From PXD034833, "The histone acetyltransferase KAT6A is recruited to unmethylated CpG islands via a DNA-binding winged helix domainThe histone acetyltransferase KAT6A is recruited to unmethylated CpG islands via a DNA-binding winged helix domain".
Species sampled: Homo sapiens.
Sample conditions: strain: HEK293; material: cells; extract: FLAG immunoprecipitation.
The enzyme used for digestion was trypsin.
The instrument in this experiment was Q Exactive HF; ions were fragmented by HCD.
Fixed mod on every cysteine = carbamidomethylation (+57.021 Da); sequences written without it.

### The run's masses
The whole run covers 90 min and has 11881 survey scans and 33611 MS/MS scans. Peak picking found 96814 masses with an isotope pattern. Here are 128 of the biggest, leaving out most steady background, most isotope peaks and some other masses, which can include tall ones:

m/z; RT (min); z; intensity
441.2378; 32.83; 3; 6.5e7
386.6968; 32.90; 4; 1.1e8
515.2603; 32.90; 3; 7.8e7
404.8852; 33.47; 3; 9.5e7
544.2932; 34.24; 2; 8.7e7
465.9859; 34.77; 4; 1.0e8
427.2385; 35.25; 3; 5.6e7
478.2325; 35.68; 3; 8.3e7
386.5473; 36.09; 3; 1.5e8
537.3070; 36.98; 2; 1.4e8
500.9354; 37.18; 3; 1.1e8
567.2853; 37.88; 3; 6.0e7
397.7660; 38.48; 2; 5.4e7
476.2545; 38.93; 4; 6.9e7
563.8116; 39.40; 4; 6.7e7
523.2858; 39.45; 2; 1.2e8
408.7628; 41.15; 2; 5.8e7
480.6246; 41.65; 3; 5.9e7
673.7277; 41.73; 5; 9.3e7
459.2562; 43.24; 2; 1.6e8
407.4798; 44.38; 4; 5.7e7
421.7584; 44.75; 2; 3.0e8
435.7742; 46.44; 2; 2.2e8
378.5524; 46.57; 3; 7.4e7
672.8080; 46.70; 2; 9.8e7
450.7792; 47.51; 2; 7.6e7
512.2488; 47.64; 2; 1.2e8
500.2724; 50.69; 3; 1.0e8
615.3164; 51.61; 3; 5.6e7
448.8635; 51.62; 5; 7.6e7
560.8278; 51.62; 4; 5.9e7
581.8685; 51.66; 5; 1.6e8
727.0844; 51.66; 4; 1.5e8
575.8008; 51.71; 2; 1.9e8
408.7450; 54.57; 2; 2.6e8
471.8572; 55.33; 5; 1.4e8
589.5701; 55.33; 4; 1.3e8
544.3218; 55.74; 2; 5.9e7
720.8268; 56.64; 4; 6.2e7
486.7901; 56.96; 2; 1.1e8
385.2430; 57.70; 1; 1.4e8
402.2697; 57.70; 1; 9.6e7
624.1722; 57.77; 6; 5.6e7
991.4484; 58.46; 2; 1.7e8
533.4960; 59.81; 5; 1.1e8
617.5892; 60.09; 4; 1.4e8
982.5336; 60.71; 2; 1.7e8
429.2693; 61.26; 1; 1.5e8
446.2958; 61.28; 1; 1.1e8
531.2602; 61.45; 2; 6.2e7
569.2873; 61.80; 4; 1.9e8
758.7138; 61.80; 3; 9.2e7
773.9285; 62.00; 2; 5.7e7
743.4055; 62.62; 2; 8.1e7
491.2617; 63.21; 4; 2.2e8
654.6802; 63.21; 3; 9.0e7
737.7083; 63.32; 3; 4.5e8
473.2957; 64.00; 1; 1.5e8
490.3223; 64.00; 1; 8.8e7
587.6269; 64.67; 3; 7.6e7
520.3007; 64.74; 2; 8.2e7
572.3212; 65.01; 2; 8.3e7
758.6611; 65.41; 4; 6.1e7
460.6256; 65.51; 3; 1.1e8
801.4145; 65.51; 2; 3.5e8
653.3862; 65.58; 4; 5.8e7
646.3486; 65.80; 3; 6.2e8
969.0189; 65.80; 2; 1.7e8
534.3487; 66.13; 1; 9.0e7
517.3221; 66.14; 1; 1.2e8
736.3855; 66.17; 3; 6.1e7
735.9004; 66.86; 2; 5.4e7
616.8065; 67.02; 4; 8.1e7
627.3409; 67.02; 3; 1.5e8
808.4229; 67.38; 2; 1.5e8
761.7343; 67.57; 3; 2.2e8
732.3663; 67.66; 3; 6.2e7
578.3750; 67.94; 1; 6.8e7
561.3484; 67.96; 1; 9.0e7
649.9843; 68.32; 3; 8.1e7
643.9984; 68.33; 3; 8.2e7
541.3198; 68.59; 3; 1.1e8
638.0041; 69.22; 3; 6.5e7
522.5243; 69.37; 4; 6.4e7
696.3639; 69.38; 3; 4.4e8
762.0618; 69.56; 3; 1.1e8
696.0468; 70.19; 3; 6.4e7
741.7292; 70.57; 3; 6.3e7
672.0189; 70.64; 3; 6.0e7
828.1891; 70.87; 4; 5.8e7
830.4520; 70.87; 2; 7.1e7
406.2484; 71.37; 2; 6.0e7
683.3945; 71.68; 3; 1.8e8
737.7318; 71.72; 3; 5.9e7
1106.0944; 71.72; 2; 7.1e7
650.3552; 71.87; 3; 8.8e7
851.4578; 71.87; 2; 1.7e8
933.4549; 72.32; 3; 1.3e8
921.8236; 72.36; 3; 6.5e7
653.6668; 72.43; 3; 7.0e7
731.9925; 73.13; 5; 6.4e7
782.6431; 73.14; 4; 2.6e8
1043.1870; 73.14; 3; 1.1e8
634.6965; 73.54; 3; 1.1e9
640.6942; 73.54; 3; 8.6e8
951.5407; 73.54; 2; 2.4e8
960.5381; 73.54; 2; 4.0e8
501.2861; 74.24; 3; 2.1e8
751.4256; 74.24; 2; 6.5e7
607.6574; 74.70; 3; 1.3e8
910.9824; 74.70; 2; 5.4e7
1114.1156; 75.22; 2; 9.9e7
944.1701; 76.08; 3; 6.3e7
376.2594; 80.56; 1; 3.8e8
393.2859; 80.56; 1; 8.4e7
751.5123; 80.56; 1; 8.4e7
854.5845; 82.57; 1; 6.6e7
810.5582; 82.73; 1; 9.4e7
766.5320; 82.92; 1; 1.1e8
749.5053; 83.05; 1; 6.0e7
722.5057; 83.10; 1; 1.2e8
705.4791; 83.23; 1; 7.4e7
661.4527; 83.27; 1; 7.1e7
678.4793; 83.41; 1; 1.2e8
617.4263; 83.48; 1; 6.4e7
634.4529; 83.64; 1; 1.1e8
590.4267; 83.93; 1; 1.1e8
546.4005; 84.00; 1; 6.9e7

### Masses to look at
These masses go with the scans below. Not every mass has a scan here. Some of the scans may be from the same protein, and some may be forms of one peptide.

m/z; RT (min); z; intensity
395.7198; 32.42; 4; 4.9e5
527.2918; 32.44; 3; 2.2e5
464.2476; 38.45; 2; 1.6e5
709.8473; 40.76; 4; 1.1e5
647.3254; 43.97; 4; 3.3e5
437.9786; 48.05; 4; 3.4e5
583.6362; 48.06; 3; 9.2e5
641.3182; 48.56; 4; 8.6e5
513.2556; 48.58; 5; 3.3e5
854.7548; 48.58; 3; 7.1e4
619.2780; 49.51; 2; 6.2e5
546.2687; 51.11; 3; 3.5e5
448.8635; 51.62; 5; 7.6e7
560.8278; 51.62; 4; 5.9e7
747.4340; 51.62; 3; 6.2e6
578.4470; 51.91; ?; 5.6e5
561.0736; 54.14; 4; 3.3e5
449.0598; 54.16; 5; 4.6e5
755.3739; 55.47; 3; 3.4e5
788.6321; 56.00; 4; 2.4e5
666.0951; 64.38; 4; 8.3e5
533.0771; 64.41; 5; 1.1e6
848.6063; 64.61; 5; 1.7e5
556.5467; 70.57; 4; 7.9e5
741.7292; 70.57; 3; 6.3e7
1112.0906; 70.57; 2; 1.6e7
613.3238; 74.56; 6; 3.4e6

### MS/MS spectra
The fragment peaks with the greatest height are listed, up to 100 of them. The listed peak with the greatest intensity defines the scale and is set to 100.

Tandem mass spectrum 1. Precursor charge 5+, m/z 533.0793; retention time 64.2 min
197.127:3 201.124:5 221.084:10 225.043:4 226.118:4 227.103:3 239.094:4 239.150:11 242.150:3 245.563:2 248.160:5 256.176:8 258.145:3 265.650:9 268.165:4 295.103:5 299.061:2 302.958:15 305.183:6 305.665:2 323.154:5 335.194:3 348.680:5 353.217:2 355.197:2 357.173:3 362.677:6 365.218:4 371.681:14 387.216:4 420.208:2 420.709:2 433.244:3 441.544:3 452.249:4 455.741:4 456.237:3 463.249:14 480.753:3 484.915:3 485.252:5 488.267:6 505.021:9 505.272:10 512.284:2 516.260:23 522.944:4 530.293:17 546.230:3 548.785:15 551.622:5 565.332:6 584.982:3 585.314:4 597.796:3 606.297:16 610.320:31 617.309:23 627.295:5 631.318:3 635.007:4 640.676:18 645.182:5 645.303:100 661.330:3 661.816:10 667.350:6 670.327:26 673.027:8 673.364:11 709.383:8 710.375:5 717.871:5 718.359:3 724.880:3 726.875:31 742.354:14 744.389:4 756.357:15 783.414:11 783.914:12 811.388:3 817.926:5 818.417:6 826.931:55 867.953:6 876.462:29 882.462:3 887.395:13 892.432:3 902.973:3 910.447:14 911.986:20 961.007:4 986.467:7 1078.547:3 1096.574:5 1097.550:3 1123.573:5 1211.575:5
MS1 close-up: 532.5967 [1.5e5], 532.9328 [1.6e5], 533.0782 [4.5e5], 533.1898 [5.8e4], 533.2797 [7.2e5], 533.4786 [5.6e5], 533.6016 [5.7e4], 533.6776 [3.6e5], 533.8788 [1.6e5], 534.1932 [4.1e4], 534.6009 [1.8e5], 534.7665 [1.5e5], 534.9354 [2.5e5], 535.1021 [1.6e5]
Peak annotations: 645.30 [b5], 826.93 [y14 2+], 726.88 [y12 2+], 876.46 [y15 2+], 670.33 [y11 2+], 617.31 [a5], 516.26 [b4], 911.99 [y16 2+], 640.68 [y17 3+], 530.29 [y5], 606.30 [y10 2+], 548.79 [b10 2+], 371.68 [b6 2+], 742.35 [b6], 910.45 [b8], 783.91 [b14 2+ isotope], 239.15 [b2-NH3], 673.36 [y18 3+ isotope], 783.41 [b14 2+], 661.82 [y11-NH3 2+], 265.65 [y5 2+], 256.18 [b2], 673.03 [y18 3+], 818.42 [y14-NH3 2+], 565.33 [internal PPAVSL], 867.95 [y15-NH3 2+], 305.18 [y3], 362.68 [b6-H2O 2+], 488.27 [a4], 667.35 [y6], 323.15 [b5 2+], 817.93 [y14-H2O 2+], 717.87 [y12-H2O 2+], 485.25 [y12 3+ isotope], 1211.58 [y10], 1096.57 [y9], 201.12 [internal SL], 248.16 [y2], 551.62 [y14 3+], 627.30 [b5-H2O], 268.17 [internal PAV], 365.22 [internal PPAV], 455.74 [y8 2+], 387.22 [b3], 226.12 [internal PQ], 452.25 [internal PPAVS], 718.36 [y12-NH3 2+], 484.92 [y12 3+], 227.10 [internal EP], 892.43 [b8-H2O], 242.15 [internal LQ], 546.23 [internal RMEE], 661.33 [y11-H2O 2+], 902.97 [y16-H2O 2+], 1078.55 [b10-H2O], 597.80 [y10-NH3 2+], 258.15 [internal AVS], 433.24 [y4], 355.20 [internal PAVS], 420.71 [b7 2+ isotope], 420.21 [b7 2+], 512.28 [y5-H2O]
Proposed sequence: VRMEEPPAVSLLQDWSRHPQGTK
Posterior probability: 0.99
Source protein: Spindlin interactor and repressor of chromatin-binding protein (SPINDOC, Q9BUA3)

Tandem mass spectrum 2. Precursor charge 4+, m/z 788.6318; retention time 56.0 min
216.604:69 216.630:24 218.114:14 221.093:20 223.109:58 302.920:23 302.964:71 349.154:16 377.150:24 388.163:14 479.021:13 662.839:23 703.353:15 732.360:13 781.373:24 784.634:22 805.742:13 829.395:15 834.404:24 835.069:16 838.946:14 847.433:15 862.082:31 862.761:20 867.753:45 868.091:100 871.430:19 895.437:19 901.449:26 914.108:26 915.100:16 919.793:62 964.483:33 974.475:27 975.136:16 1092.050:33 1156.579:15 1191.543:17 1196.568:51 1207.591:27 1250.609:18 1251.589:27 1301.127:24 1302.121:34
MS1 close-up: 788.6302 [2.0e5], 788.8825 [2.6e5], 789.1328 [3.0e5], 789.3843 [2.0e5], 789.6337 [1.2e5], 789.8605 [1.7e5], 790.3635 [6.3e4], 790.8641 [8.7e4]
Peak annotations: 868.09 [y22 3+ isotope], 919.79 [y24 3+], 1196.57 [y10], 867.75 [y22 3+], 1092.05 [y18 2+], 964.48 [y8], 377.15 [b4-H2O], 1301.13 [y22 2+], 662.84 [y11 2+], 1250.61 [y21 2+], 1156.58 [y19 2+], 218.11 [y2]
Proposed sequence: GSSYGVTSTESYKETLHKTMVTRFNEAQ
Posterior probability: 0.90
Source protein: RNA-binding protein 10 (RBM10, P98175)

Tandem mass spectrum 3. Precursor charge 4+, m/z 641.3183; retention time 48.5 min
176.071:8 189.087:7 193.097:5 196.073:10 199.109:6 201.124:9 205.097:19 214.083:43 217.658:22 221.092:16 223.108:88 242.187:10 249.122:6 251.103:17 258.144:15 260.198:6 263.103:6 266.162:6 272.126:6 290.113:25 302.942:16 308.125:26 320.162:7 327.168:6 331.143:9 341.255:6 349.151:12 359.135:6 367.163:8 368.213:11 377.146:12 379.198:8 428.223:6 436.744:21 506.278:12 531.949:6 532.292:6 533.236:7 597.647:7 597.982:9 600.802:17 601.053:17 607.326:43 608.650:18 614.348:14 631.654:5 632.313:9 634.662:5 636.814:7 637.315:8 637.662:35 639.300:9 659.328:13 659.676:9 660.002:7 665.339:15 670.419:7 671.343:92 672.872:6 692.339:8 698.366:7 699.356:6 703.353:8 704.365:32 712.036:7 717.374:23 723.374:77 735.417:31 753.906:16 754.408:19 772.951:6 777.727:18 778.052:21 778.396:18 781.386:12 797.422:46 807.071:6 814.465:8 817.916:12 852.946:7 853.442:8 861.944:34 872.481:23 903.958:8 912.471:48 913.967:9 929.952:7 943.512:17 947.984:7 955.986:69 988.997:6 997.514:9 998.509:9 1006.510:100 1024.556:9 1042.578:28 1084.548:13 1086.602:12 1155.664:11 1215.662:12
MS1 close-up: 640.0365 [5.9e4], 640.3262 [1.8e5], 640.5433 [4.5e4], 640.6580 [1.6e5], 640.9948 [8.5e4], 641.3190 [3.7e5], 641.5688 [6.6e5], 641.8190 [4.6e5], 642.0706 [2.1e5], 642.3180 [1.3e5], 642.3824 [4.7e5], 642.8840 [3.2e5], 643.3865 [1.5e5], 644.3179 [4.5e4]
Compared with scan 2, this peptide measures about 589.25 Da lighter. Moved by the same mass, divided by the ion's charge: scan 2's y10 to 607.33 (y5 here), y11 2+ to 368.21 (y6 2+ here), y18 2+ to 797.42 (y13 2+ here), y19 2+ to 861.94 (y14 2+ here), y21 2+ to 955.99 (y16 2+ here).
Peak annotations: 1006.51 [y17 2+], 671.34 [y17 3+], 223.11 [internal SY-CO], 723.37 [y19 3+], 955.99 [y16 2+], 912.47 [y15 2+], 797.42 [y13 2+], 607.33 [y5], 214.08 [b3-H2O], 637.66 [y16 3+], 861.94 [y14 2+], 704.37 [y18 3+], 735.42 [y6], 308.13 [internal SYG], 290.11 [internal SYG-H2O], 872.48 [y7], 436.74 [y7 2+], 754.41 [y12 2+ isotope], 777.73 [y20 3+], 608.65 [y15 3+], 251.10 [internal SY], 753.91 [y12 2+], 221.09 [internal YG], 258.14 [internal KE], 1084.55 [y19 2+], 1215.66 [y10], 506.28 [y4], 1086.60 [y9], 377.15 [b4-H2O], 368.21 [y6 2+], 201.12 [internal VT], 997.51 [y17-H2O 2+], 903.96 [y15-NH3 2+], 853.44 [y14-NH3 2+], 379.20 [internal SYK], 189.09 [internal TS], 636.81 [p-H2O 4+], 852.95 [y14-H2O 2+], 533.24 [b6-H2O], 320.16 [internal YGV], 428.22 [y7-NH3 2+], 531.95 [y13 3+], 266.16 [internal HK], 193.10 [internal YG-CO]
Proposed sequence: GSSYGVTSTESYKETLHKTMVTR
Posterior probability: 0.99
Source protein: RNA-binding protein 10 (RBM10, P98175)

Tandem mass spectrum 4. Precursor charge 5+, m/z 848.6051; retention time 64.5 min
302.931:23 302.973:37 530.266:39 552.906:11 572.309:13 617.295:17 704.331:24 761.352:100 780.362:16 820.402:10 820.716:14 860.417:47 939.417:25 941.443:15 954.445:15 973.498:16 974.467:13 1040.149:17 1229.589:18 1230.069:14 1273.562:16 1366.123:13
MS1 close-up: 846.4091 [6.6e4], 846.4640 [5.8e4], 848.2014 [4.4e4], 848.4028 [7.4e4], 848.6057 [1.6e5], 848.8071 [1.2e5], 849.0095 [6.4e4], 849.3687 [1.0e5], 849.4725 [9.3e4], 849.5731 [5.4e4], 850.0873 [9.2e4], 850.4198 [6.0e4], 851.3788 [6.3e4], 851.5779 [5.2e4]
Peak annotations: 761.35 [y9], 860.42 [y10], 530.27 [y6], 939.42 [b18 2+], 704.33 [y8], 1229.59 [b23 2+], 617.30 [y7], 973.50 [y11], 1366.12 [b25 2+], 572.31 [b11 2+]
Proposed sequence: TPPPRPSPLEAGSDGCEEPKQQVSWEQEFLVGSSPGGSGR via the M+2 peak
Posterior probability: 0.85
Source protein: Spindlin interactor and repressor of chromatin-binding protein (SPINDOC, Q9BUA3)

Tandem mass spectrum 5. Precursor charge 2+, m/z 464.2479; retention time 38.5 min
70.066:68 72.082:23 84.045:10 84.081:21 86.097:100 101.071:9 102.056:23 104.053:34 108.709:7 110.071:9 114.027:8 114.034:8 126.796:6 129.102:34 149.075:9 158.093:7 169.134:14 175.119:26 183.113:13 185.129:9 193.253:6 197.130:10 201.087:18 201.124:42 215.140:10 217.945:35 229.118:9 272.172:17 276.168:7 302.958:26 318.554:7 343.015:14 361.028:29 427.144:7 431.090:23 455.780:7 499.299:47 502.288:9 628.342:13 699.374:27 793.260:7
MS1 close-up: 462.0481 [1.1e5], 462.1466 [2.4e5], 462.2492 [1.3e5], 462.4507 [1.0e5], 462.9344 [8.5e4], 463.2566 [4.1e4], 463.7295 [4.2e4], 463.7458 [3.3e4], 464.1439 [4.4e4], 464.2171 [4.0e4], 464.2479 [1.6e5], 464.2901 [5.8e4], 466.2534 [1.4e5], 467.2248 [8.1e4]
Peak annotations: 86.10 [immonium L/I], 70.07 [immonium P], 499.30 [y5], 201.12 [a2], 699.37 [y7], 175.12 [y1], 72.08 [immonium V], 102.06 [a1], 201.09 [internal AE], 272.17 [y2], 628.34 [y6], 84.05 [immonium E-H2O], 229.12 [b2], 158.09 [y1-NH3]
Proposed sequence: EVAEGGLPR
Posterior probability: 0.99
Source protein: Spindlin interactor and repressor of chromatin-binding protein (SPINDOC, Q9BUA3)

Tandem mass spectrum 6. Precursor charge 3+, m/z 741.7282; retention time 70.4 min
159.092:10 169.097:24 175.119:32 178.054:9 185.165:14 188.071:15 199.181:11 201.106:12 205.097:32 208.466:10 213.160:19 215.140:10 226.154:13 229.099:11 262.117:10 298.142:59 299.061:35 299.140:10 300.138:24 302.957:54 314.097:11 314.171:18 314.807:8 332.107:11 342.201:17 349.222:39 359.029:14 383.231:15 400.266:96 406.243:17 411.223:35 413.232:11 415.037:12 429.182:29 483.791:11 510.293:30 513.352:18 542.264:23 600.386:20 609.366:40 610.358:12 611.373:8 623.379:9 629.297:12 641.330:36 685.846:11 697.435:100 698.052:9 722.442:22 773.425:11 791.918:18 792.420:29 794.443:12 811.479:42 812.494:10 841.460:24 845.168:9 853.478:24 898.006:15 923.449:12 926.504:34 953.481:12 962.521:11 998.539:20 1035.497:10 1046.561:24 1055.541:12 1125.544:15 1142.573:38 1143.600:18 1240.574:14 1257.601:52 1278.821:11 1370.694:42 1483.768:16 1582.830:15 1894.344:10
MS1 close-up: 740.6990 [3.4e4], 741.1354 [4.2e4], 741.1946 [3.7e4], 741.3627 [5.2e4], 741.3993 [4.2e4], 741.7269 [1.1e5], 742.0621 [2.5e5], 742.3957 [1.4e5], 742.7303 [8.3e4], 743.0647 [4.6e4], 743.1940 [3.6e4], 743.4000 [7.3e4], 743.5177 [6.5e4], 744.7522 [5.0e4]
Peak annotations: 697.44 [y6], 400.27 [y3], 298.14 [internal PAE], 1257.60 [y11], 1370.69 [y12], 811.48 [y7], 349.22 [y6 2+], 1142.57 [y10], 641.33 [b6], 411.22 [internal PAEI], 926.50 [y8], 175.12 [y1], 510.29 [internal PAEIV], 792.42 [y14 2+ isotope], 429.18 [b4], 300.14 [b3], 841.46 [y15 2+], 169.10 [internal PA], 1046.56 [y19 2+], 853.48 [b8], 542.26 [b5], 600.39 [y5], 213.16 [internal IV], 314.17 [internal AEI], 791.92 [y14 2+], 513.35 [y4], 342.20 [internal EIV], 406.24 [y7 2+], 1483.77 [y13], 1582.83 [y14], 1125.54 [y10-NH3], 898.01 [y16 2+], 1240.57 [y11-NH3], 185.17 [internal IV-CO], 226.15 [internal PK], 1055.54 [y9], 794.44 [y7-NH3], 629.30 [y11 2+], 201.11 [a2], 332.11 [internal DSE], 962.52 [y17 2+], 229.10 [b2], 314.10 [internal DSE-H2O], 685.85 [y12 2+]
Proposed sequence: MPAEIVVLLDSEDNPSLPKR
Posterior probability: 0.99
Source protein: Spindlin interactor and repressor of chromatin-binding protein (SPINDOC, Q9BUA3)

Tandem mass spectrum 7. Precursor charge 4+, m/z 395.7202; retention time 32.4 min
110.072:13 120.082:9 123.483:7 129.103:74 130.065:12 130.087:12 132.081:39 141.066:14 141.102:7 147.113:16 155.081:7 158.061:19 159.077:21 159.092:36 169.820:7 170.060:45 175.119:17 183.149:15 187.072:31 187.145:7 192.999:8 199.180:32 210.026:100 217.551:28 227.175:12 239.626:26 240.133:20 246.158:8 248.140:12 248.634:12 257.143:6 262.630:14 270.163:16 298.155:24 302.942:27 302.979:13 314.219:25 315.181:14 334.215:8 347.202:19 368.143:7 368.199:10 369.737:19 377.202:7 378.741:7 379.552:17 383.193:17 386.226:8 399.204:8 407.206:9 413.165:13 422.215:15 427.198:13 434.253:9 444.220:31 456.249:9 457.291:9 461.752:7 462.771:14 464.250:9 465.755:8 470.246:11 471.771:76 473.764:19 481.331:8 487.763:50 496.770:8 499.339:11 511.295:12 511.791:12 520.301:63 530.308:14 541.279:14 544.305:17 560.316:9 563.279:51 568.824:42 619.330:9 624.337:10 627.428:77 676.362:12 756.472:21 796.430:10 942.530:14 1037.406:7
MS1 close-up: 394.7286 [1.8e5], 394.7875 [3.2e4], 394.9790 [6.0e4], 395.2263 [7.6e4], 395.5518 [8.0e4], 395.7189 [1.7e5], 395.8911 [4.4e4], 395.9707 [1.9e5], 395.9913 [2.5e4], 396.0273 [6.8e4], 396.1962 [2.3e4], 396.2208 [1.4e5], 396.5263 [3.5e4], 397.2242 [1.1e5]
Peak annotations: 627.43 [y5], 471.77 [y8 2+], 129.10 [y1-H2O], 520.30 [y9 2+], 568.82 [y10 2+], 159.09 [immonium W], 444.22 [b3], 314.22 [y5 2+], 298.16 [b2-NH3], 756.47 [y6], 369.74 [y6-H2O 2+], 347.20 [y9 3+], 379.55 [y10 3+], 147.11 [y1], 315.18 [b2], 262.63 [b4-NH3 2+], 462.77 [y8-H2O 2+], 541.28 [b4], 942.53 [y8], 427.20 [b3-NH3], 413.17 [internal PGEE], 511.79 [y9-NH3 2+], 511.30 [y9-H2O 2+], 130.09 [y1-NH3], 624.34 [y11-H2O 2+], 560.32 [y10-NH3 2+], 434.25 [y7-H2O 2+], 378.74 [y6 2+]
Proposed sequence: WKEPPGEEPVRKK
Posterior probability: 0.99
Source protein: Spindlin interactor and repressor of chromatin-binding protein (SPINDOC, Q9BUA3)

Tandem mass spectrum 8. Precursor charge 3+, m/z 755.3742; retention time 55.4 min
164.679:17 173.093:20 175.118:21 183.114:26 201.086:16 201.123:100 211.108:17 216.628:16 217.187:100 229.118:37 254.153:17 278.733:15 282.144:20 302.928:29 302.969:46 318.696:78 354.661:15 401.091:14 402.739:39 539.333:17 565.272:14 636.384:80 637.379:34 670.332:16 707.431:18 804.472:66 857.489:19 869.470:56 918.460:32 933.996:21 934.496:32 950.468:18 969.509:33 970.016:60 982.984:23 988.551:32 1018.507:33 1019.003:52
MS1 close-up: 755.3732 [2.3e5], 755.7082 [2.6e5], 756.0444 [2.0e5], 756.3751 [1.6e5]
Peak annotations: 201.12 [a2], 636.38 [y6], 318.70 [y6 2+], 804.47 [y8], 970.02 [y20-H3PO4 2+ isotope], 869.47 [y18-H3PO4 2+], 1019.00 [y20 2+ isotope], 402.74 [y8 2+], 229.12 [b2], 1018.51 [y20 2+], 969.51 [y20-H3PO4 2+], 988.55 [y10], 934.50 [y19-H3PO4 2+ isotope], 918.46 [y18 2+], 982.98 [y19 2+], 175.12 [y1], 934.00 [y19-H3PO4 2+], 173.09 [internal AE-CO], 282.14 [b3-H2O], 707.43 [y7], 539.33 [y5], 211.11 [b2-H2O], 201.09 [internal AE]
Proposed sequence: EVAEGGLPRAES(+79.97)PSPAPPPGLR
Posterior probability: 0.80
Source protein: Spindlin interactor and repressor of chromatin-binding protein (SPINDOC, Q9BUA3), if the peptide is right

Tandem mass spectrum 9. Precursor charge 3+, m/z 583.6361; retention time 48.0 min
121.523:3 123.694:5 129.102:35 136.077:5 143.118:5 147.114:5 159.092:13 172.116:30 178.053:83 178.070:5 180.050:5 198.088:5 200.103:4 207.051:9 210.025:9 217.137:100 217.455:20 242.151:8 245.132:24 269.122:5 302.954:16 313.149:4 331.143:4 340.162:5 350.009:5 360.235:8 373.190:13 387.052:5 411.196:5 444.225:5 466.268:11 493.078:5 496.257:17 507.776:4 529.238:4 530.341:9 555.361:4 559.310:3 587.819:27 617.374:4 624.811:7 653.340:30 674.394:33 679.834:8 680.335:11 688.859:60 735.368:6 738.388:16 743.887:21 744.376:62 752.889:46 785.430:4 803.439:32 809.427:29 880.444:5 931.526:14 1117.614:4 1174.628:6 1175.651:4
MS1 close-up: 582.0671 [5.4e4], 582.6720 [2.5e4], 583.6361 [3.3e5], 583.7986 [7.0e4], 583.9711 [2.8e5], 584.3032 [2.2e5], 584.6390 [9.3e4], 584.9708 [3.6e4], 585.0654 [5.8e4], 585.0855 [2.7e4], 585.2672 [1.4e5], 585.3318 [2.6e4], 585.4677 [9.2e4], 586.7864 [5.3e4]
Peak annotations: 217.14 [a2], 744.38 [y14-NH3 2+], 688.86 [y13 2+], 752.89 [y14 2+], 129.10 [y1-H2O], 674.39 [y7], 803.44 [y8], 653.34 [y12 2+], 809.43 [y15 2+], 587.82 [y11 2+], 245.13 [b2], 743.89 [y14-H2O 2+], 931.53 [y9], 373.19 [b3], 159.09 [immonium W], 466.27 [y9 2+], 530.34 [y5], 242.15 [internal LQ], 360.24 [y3], 1174.63 [y11], 444.23 [b4], 147.11 [y1], 785.43 [y8-H2O], 1117.61 [y10], 200.10 [internal QA], 331.14 [internal QAM], 617.37 [y6], 559.31 [y10 2+]
Proposed sequence: MLQAMGWKEGSGLGRK
Posterior probability: 0.99
Source protein: RNA-binding protein 10 (RBM10, P98175)

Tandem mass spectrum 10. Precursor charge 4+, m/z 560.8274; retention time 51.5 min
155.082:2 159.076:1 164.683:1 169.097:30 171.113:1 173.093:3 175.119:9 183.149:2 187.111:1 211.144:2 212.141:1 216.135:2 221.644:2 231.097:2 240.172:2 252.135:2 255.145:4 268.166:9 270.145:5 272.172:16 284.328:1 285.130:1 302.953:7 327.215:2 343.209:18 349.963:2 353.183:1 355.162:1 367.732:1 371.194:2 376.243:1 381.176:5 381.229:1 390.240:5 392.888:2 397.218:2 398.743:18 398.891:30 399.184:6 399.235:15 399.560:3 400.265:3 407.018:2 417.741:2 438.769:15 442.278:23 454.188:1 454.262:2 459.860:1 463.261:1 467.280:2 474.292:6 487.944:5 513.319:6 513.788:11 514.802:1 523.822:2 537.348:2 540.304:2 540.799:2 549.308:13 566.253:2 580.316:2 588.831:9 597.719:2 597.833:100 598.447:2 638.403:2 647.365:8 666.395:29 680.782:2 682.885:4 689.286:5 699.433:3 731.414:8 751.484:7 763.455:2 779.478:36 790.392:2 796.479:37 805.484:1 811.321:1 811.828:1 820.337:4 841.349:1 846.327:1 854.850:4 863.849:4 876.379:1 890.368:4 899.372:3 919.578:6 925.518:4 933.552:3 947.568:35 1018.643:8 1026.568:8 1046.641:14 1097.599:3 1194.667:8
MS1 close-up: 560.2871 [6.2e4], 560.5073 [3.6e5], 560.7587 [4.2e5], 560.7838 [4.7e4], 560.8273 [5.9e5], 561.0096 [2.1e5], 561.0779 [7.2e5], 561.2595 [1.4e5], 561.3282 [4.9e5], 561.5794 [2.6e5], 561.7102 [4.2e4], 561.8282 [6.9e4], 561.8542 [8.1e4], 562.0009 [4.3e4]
Peak annotations: 597.83 [y11 2+], 796.48 [y7], 779.48 [b7], 947.57 [b9], 398.89 [y11 3+], 169.10 [internal PA], 666.40 [b6], 398.74 [y7 2+], 272.17 [y2], 438.77 [b8 2+], 1046.64 [b10], 549.31 [y10 2+], 513.79 [y9 2+], 175.12 [y1], 588.83 [y11-H2O 2+], 268.17 [internal PAV], 1018.64 [a10], 1026.57 [y9], 647.37 [y12 2+], 731.41 [y14 2+], 1194.67 [y11], 751.48 [a7], 919.58 [a9], 474.29 [b9 2+], 399.18 [internal PATE], 487.94 [y14 3+], 270.15 [internal PAT], 390.24 [b7 2+], 925.52 [y8], 255.15 [y2-NH3], 682.89 [y13 2+], 400.27 [y3], 1097.60 [y10], 173.09 [internal AT], 699.43 [y6], 638.40 [a6], 327.22 [b3], 231.10 [internal TE], 252.14 [internal PAT-H2O], 183.15 [internal PL-CO], 523.82 [b10 2+], 155.08 [internal PG], 454.26 [y8-H2O 2+], 537.35 [b5], 211.14 [internal PL], 540.80 [y10-NH3 2+], 397.22 [internal PGNK], 540.30 [y10-H2O 2+], 463.26 [y8 2+], 171.11 [b2]
Proposed sequence: GLRPLELPAVPATEPGNKKPR
Posterior probability: 0.99
Source protein: Spindlin interactor and repressor of chromatin-binding protein (SPINDOC, Q9BUA3)

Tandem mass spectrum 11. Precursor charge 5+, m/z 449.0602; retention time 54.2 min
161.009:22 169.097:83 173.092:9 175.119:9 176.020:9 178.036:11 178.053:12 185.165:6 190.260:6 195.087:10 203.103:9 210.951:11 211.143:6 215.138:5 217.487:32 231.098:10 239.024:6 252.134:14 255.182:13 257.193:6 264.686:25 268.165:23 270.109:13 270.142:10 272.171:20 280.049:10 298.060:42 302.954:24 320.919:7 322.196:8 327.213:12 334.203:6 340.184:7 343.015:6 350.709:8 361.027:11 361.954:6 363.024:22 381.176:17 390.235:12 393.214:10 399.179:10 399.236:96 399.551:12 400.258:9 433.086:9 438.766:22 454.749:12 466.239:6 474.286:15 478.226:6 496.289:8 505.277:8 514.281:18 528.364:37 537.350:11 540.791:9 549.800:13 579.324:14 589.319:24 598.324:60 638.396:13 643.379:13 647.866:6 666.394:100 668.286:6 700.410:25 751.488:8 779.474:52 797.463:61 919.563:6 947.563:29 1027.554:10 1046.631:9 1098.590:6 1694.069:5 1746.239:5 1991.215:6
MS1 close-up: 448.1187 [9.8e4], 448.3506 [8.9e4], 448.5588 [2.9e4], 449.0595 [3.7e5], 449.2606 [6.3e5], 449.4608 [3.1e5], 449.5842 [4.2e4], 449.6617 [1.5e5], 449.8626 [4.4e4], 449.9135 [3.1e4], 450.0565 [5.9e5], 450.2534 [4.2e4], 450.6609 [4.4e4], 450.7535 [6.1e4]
Relative to scan 10, this peptide measures about 0.98 Da heavier. Shared peaks include that scan's b7, b7 2+, b8 2+, b9, b9 2+, b10, y1 and y2. Moved by the same mass, divided by the ion's charge: scan 10's y6 to 700.41, y7 to 797.46, y7 2+ to 399.24, y9 to 1027.55, y9 2+ to 514.28.
Peak annotations: 666.39 [b6], 399.24 [y7 2+], 169.10 [internal PA], 797.46 [y7], 598.32 [y11 2+], 779.47 [b7], 528.36 [y4], 947.56 [b9], 264.69 [y4 2+], 700.41 [y6], 589.32 [y11-H2O 2+], 268.17 [internal PAV], 438.77 [b8 2+], 272.17 [y2], 514.28 [y9 2+], 474.29 [b9 2+], 252.13 [internal PAT-H2O], 270.11 [internal PGN(+0.98)], 638.40 [a6], 549.80 [y10 2+], 643.38 [y5], 390.24 [b7 2+], 327.21 [b3], 454.75 [y8-H2O 2+], 537.35 [b5], 270.14 [internal PAT], 1027.55 [y9], 231.10 [internal TE], 203.10 [internal TE-CO], 175.12 [y1], 173.09 [internal AT], 540.79 [y10-H2O 2+], 1046.63 [b10], 505.28 [y9-H2O 2+], 350.71 [y6 2+], 496.29 [internal RPLE], 322.20 [y5 2+], 340.18 [internal PLE], 211.14 [internal PL], 647.87 [y12 2+], 1098.59 [y10], 215.14 [y5 3+]
Proposed sequence: GLRPLELPAVPATEPGN(+0.98)KKPR
Posterior probability: 0.98
Source protein: Spindlin interactor and repressor of chromatin-binding protein (SPINDOC, Q9BUA3)

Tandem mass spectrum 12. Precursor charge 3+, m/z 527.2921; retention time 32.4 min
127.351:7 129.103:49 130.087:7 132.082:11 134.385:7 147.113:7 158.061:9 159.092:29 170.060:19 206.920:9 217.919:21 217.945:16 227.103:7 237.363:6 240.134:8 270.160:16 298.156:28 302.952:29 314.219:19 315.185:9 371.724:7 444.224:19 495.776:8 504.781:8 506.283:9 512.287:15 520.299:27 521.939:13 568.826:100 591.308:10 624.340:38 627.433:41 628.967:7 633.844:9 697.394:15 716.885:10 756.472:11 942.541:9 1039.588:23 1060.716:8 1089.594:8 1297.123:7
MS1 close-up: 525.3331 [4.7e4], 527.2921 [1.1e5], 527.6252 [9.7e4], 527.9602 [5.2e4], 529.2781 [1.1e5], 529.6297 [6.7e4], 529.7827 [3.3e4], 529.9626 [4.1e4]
Same neutral mass as scan 7, in a different charge state and at about the same time. Recurring here: that scan's b3, y1, y5, y5 2+, y6, y8, y9 2+ and y10 2+.
Peak annotations: 568.83 [y10 2+], 129.10 [y1-H2O], 627.43 [y5], 624.34 [y11-H2O 2+], 159.09 [immonium W], 298.16 [b2-NH3], 520.30 [y9 2+], 1039.59 [y9], 444.22 [b3], 314.22 [y5 2+], 697.39 [y12 2+], 756.47 [y6], 942.54 [y8], 315.19 [b2], 147.11 [y1], 130.09 [y1-NH3], 227.10 [internal EP]
Proposed sequence: WKEPPGEEPVRKK
Posterior probability: 0.99
Source protein: Spindlin interactor and repressor of chromatin-binding protein (SPINDOC, Q9BUA3)

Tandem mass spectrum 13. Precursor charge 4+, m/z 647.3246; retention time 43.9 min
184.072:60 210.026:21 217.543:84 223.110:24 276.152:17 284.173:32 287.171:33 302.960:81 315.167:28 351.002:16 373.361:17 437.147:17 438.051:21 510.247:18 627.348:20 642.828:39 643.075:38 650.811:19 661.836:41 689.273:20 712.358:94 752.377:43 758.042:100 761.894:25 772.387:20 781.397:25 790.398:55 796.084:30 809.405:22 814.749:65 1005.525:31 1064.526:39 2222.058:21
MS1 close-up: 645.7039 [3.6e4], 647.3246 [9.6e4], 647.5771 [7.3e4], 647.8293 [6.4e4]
Peak annotations: 758.04 [y21 3+], 712.36 [y12 2+], 814.75 [y23 3+], 184.07 [b3-H2O], 790.40 [y14 2+], 661.84 [y11 2+], 642.83 [p-H2O 4+], 643.08 [p-NH3 4+], 287.17 [a4], 284.17 [y2], 315.17 [b4], 781.40 [y14-H2O 2+], 761.89 [y13 2+], 627.35 [y5]
Proposed sequence: GSGLGAR(+14.02)GSSYGVTSTESYKETLHK
Posterior probability: 0.35
Source protein: RNA-binding protein 10 (RBM10, P98175), if the peptide is right

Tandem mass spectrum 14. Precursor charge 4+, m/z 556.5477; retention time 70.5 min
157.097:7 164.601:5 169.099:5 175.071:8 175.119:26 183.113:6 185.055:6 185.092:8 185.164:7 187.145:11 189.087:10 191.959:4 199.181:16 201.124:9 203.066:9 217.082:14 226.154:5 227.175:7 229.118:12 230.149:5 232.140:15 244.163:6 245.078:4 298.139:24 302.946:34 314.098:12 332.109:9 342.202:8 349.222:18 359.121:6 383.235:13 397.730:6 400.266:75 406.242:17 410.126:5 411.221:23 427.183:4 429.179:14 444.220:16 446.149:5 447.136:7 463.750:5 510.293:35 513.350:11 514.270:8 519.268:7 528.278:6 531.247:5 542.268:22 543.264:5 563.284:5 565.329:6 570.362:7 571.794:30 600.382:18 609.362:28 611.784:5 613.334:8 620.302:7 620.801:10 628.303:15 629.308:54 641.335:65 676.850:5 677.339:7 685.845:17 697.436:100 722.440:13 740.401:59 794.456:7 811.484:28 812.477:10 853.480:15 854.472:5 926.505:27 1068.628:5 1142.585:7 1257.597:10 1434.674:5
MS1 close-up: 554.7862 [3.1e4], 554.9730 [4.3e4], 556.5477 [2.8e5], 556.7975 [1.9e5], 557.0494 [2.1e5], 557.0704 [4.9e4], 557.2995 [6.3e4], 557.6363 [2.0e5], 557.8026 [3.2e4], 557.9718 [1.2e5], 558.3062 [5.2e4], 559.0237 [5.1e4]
The same neutral mass as scan 6, at another charge and at about the same time. Recurring here: scan 6's y6 2+, y7, y7 2+, y8, y10, y11, y11 2+ and y12 2+.
Peak annotations: 697.44 [y6], 400.27 [y3], 641.34 [b6], 740.40 [b7], 629.31 [y11 2+], 510.29 [internal PAEIV], 571.79 [y10 2+], 811.48 [y7], 609.36 [internal PAEIVV], 926.51 [y8], 175.12 [y1], 298.14 [internal PAE], 411.22 [internal PAEI], 542.27 [b5], 600.38 [y5], 349.22 [y6 2+], 685.85 [y12 2+], 406.24 [y7 2+], 199.18 [internal LL-CO], 853.48 [b8], 217.08 [internal SE], 429.18 [b4], 383.24 [y3-NH3], 314.10 [internal DSE-H2O], 229.12 [internal LD], 513.35 [y4], 189.09 [internal SE-CO], 620.80 [y11-NH3 2+], 1257.60 [y11], 203.07 [internal DS], 332.11 [internal DSE], 201.12 [internal SL], 514.27 [a5], 613.33 [a6], 185.09 [internal PS], 175.07 [internal DS-CO], 342.20 [internal EIV], 227.18 [internal LL], 1142.59 [y10], 447.14 [internal DSED], 157.10 [internal PS-CO], 794.46 [y7-NH3], 677.34 [y12-NH3 2+], 519.27 [y9-H2O 2+], 620.30 [y11-H2O 2+], 528.28 [y9 2+], 359.12 [internal EDN], 183.11 [internal SL-H2O], 185.06 [internal DS-H2O], 397.73 [y7-NH3 2+], 226.15 [internal PK], 563.28 [y10-NH3 2+], 446.15 [internal SEDN], 463.75 [y8 2+], 676.85 [y12-H2O 2+], 169.10 [internal PA], 245.08 [internal ED]
Proposed sequence: MPAEIVVLLDSEDNPSLPKR
Posterior probability: 0.99
Source protein: Spindlin interactor and repressor of chromatin-binding protein (SPINDOC, Q9BUA3)

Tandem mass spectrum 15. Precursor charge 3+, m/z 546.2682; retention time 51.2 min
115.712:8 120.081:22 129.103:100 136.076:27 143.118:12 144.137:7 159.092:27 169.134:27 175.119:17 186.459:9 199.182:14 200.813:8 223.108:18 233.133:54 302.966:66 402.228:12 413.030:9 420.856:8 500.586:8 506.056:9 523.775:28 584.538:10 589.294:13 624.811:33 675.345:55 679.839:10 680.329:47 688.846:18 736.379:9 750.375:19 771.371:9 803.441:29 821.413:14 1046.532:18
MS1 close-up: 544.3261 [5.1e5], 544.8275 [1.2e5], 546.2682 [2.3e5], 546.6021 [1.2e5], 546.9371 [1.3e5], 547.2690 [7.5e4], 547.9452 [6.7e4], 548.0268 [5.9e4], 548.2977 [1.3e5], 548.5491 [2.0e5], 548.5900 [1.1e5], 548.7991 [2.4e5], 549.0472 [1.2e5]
Peak annotations: 675.35 [y7], 233.13 [a2], 680.33 [y13-NH3 2+], 624.81 [y12 2+], 803.44 [y8], 523.78 [y10 2+], 159.09 [immonium W], 1046.53 [y10], 688.85 [y13 2+], 175.12 [y1], 589.29 [y11 2+], 402.23 [y8 2+], 679.84 [y13-H2O 2+], 736.38 [y14-H2O 2+]
Proposed sequence: M(+15.99)LQAMGWKEGSGLGR
Posterior probability: 0.99
Source protein: RNA-binding protein 10 (RBM10, P98175)

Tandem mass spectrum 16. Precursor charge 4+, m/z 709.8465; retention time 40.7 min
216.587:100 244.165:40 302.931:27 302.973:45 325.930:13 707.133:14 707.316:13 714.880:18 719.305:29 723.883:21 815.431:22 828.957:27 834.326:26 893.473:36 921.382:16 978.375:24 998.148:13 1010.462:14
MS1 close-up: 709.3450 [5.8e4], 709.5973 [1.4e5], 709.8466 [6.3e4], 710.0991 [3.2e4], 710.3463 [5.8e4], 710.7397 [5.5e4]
Peak annotations: 244.17 [y2], 893.47 [b16 2+], 719.31 [y6], 828.96 [b15 2+], 834.33 [y7], 978.38 [y9], 815.43 [b7], 723.88 [b13 2+], 714.88 [b13-H2O 2+], 1010.46 [y19 2+]
Proposed sequence: VTQQEKTPPPRPSPLEAGSDGCEEPK via the M+2 peak
Posterior probability: 0.90
Source protein: Spindlin interactor and repressor of chromatin-binding protein (SPINDOC, Q9BUA3)

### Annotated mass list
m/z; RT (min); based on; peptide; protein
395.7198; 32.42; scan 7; WKEPPGEEPVRKK; SPINDOC
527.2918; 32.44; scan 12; WKEPPGEEPVRKK; SPINDOC
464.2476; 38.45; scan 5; EVAEGGLPR; SPINDOC
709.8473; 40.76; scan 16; VTQQEKTPPPRPSPLEAGSDGCEEPK via the M+2 peak; SPINDOC
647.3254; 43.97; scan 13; GSGLGAR(+14.02)GSSYGVTSTESYKETLHK (only a guess); RBM10, if the peptide is right
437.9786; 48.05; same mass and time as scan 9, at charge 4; MLQAMGWKEGSGLGRK; RBM10
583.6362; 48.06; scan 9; MLQAMGWKEGSGLGRK; RBM10
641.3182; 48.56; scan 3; GSSYGVTSTESYKETLHKTMVTR; RBM10
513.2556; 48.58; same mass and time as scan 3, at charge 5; GSSYGVTSTESYKETLHKTMVTR; RBM10
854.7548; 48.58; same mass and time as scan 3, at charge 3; GSSYGVTSTESYKETLHKTMVTR; RBM10
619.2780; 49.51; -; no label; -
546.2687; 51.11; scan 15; M(+15.99)LQAMGWKEGSGLGR; RBM10
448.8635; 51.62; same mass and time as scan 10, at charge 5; GLRPLELPAVPATEPGNKKPR; SPINDOC
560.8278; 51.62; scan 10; GLRPLELPAVPATEPGNKKPR; SPINDOC
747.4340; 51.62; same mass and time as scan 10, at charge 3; GLRPLELPAVPATEPGNKKPR; SPINDOC
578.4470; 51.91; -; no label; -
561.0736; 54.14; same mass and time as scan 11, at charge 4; GLRPLELPAVPATEPGN(+0.98)KKPR; SPINDOC
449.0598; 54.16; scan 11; GLRPLELPAVPATEPGN(+0.98)KKPR; SPINDOC
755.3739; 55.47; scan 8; EVAEGGLPRAES(+79.97)PSPAPPPGLR (uncertain); SPINDOC, if the peptide is right
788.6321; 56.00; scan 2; GSSYGVTSTESYKETLHKTMVTRFNEAQ; RBM10
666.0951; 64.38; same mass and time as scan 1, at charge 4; VRMEEPPAVSLLQDWSRHPQGTK; SPINDOC
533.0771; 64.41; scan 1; VRMEEPPAVSLLQDWSRHPQGTK; SPINDOC
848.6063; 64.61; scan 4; TPPPRPSPLEAGSDGCEEPKQQVSWEQEFLVGSSPGGSGR via the M+2 peak; SPINDOC
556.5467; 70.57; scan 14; MPAEIVVLLDSEDNPSLPKR; SPINDOC
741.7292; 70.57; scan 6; MPAEIVVLLDSEDNPSLPKR; SPINDOC
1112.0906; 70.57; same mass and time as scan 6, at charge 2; MPAEIVVLLDSEDNPSLPKR; SPINDOC
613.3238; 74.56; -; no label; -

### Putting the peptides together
- Scans 1, 4, 5, 6, 7, 10, 11, 12, 14 and 16: 7 peptides of Spindlin interactor and repressor of chromatin-binding protein (SPINDOC, Q9BUA3). These scans cover residues 43-88, 171-190, 195-215, 219-231, 297-305 and 328-350 of its 381 residues. Scan 8 may belong here too.
- Scans 2, 3, 9 and 15: 4 peptides of RNA-binding protein 10 (RBM10, P98175). These scans cover residues 865-880 and 903-930 of its 930 residues. Scan 13 may belong here too.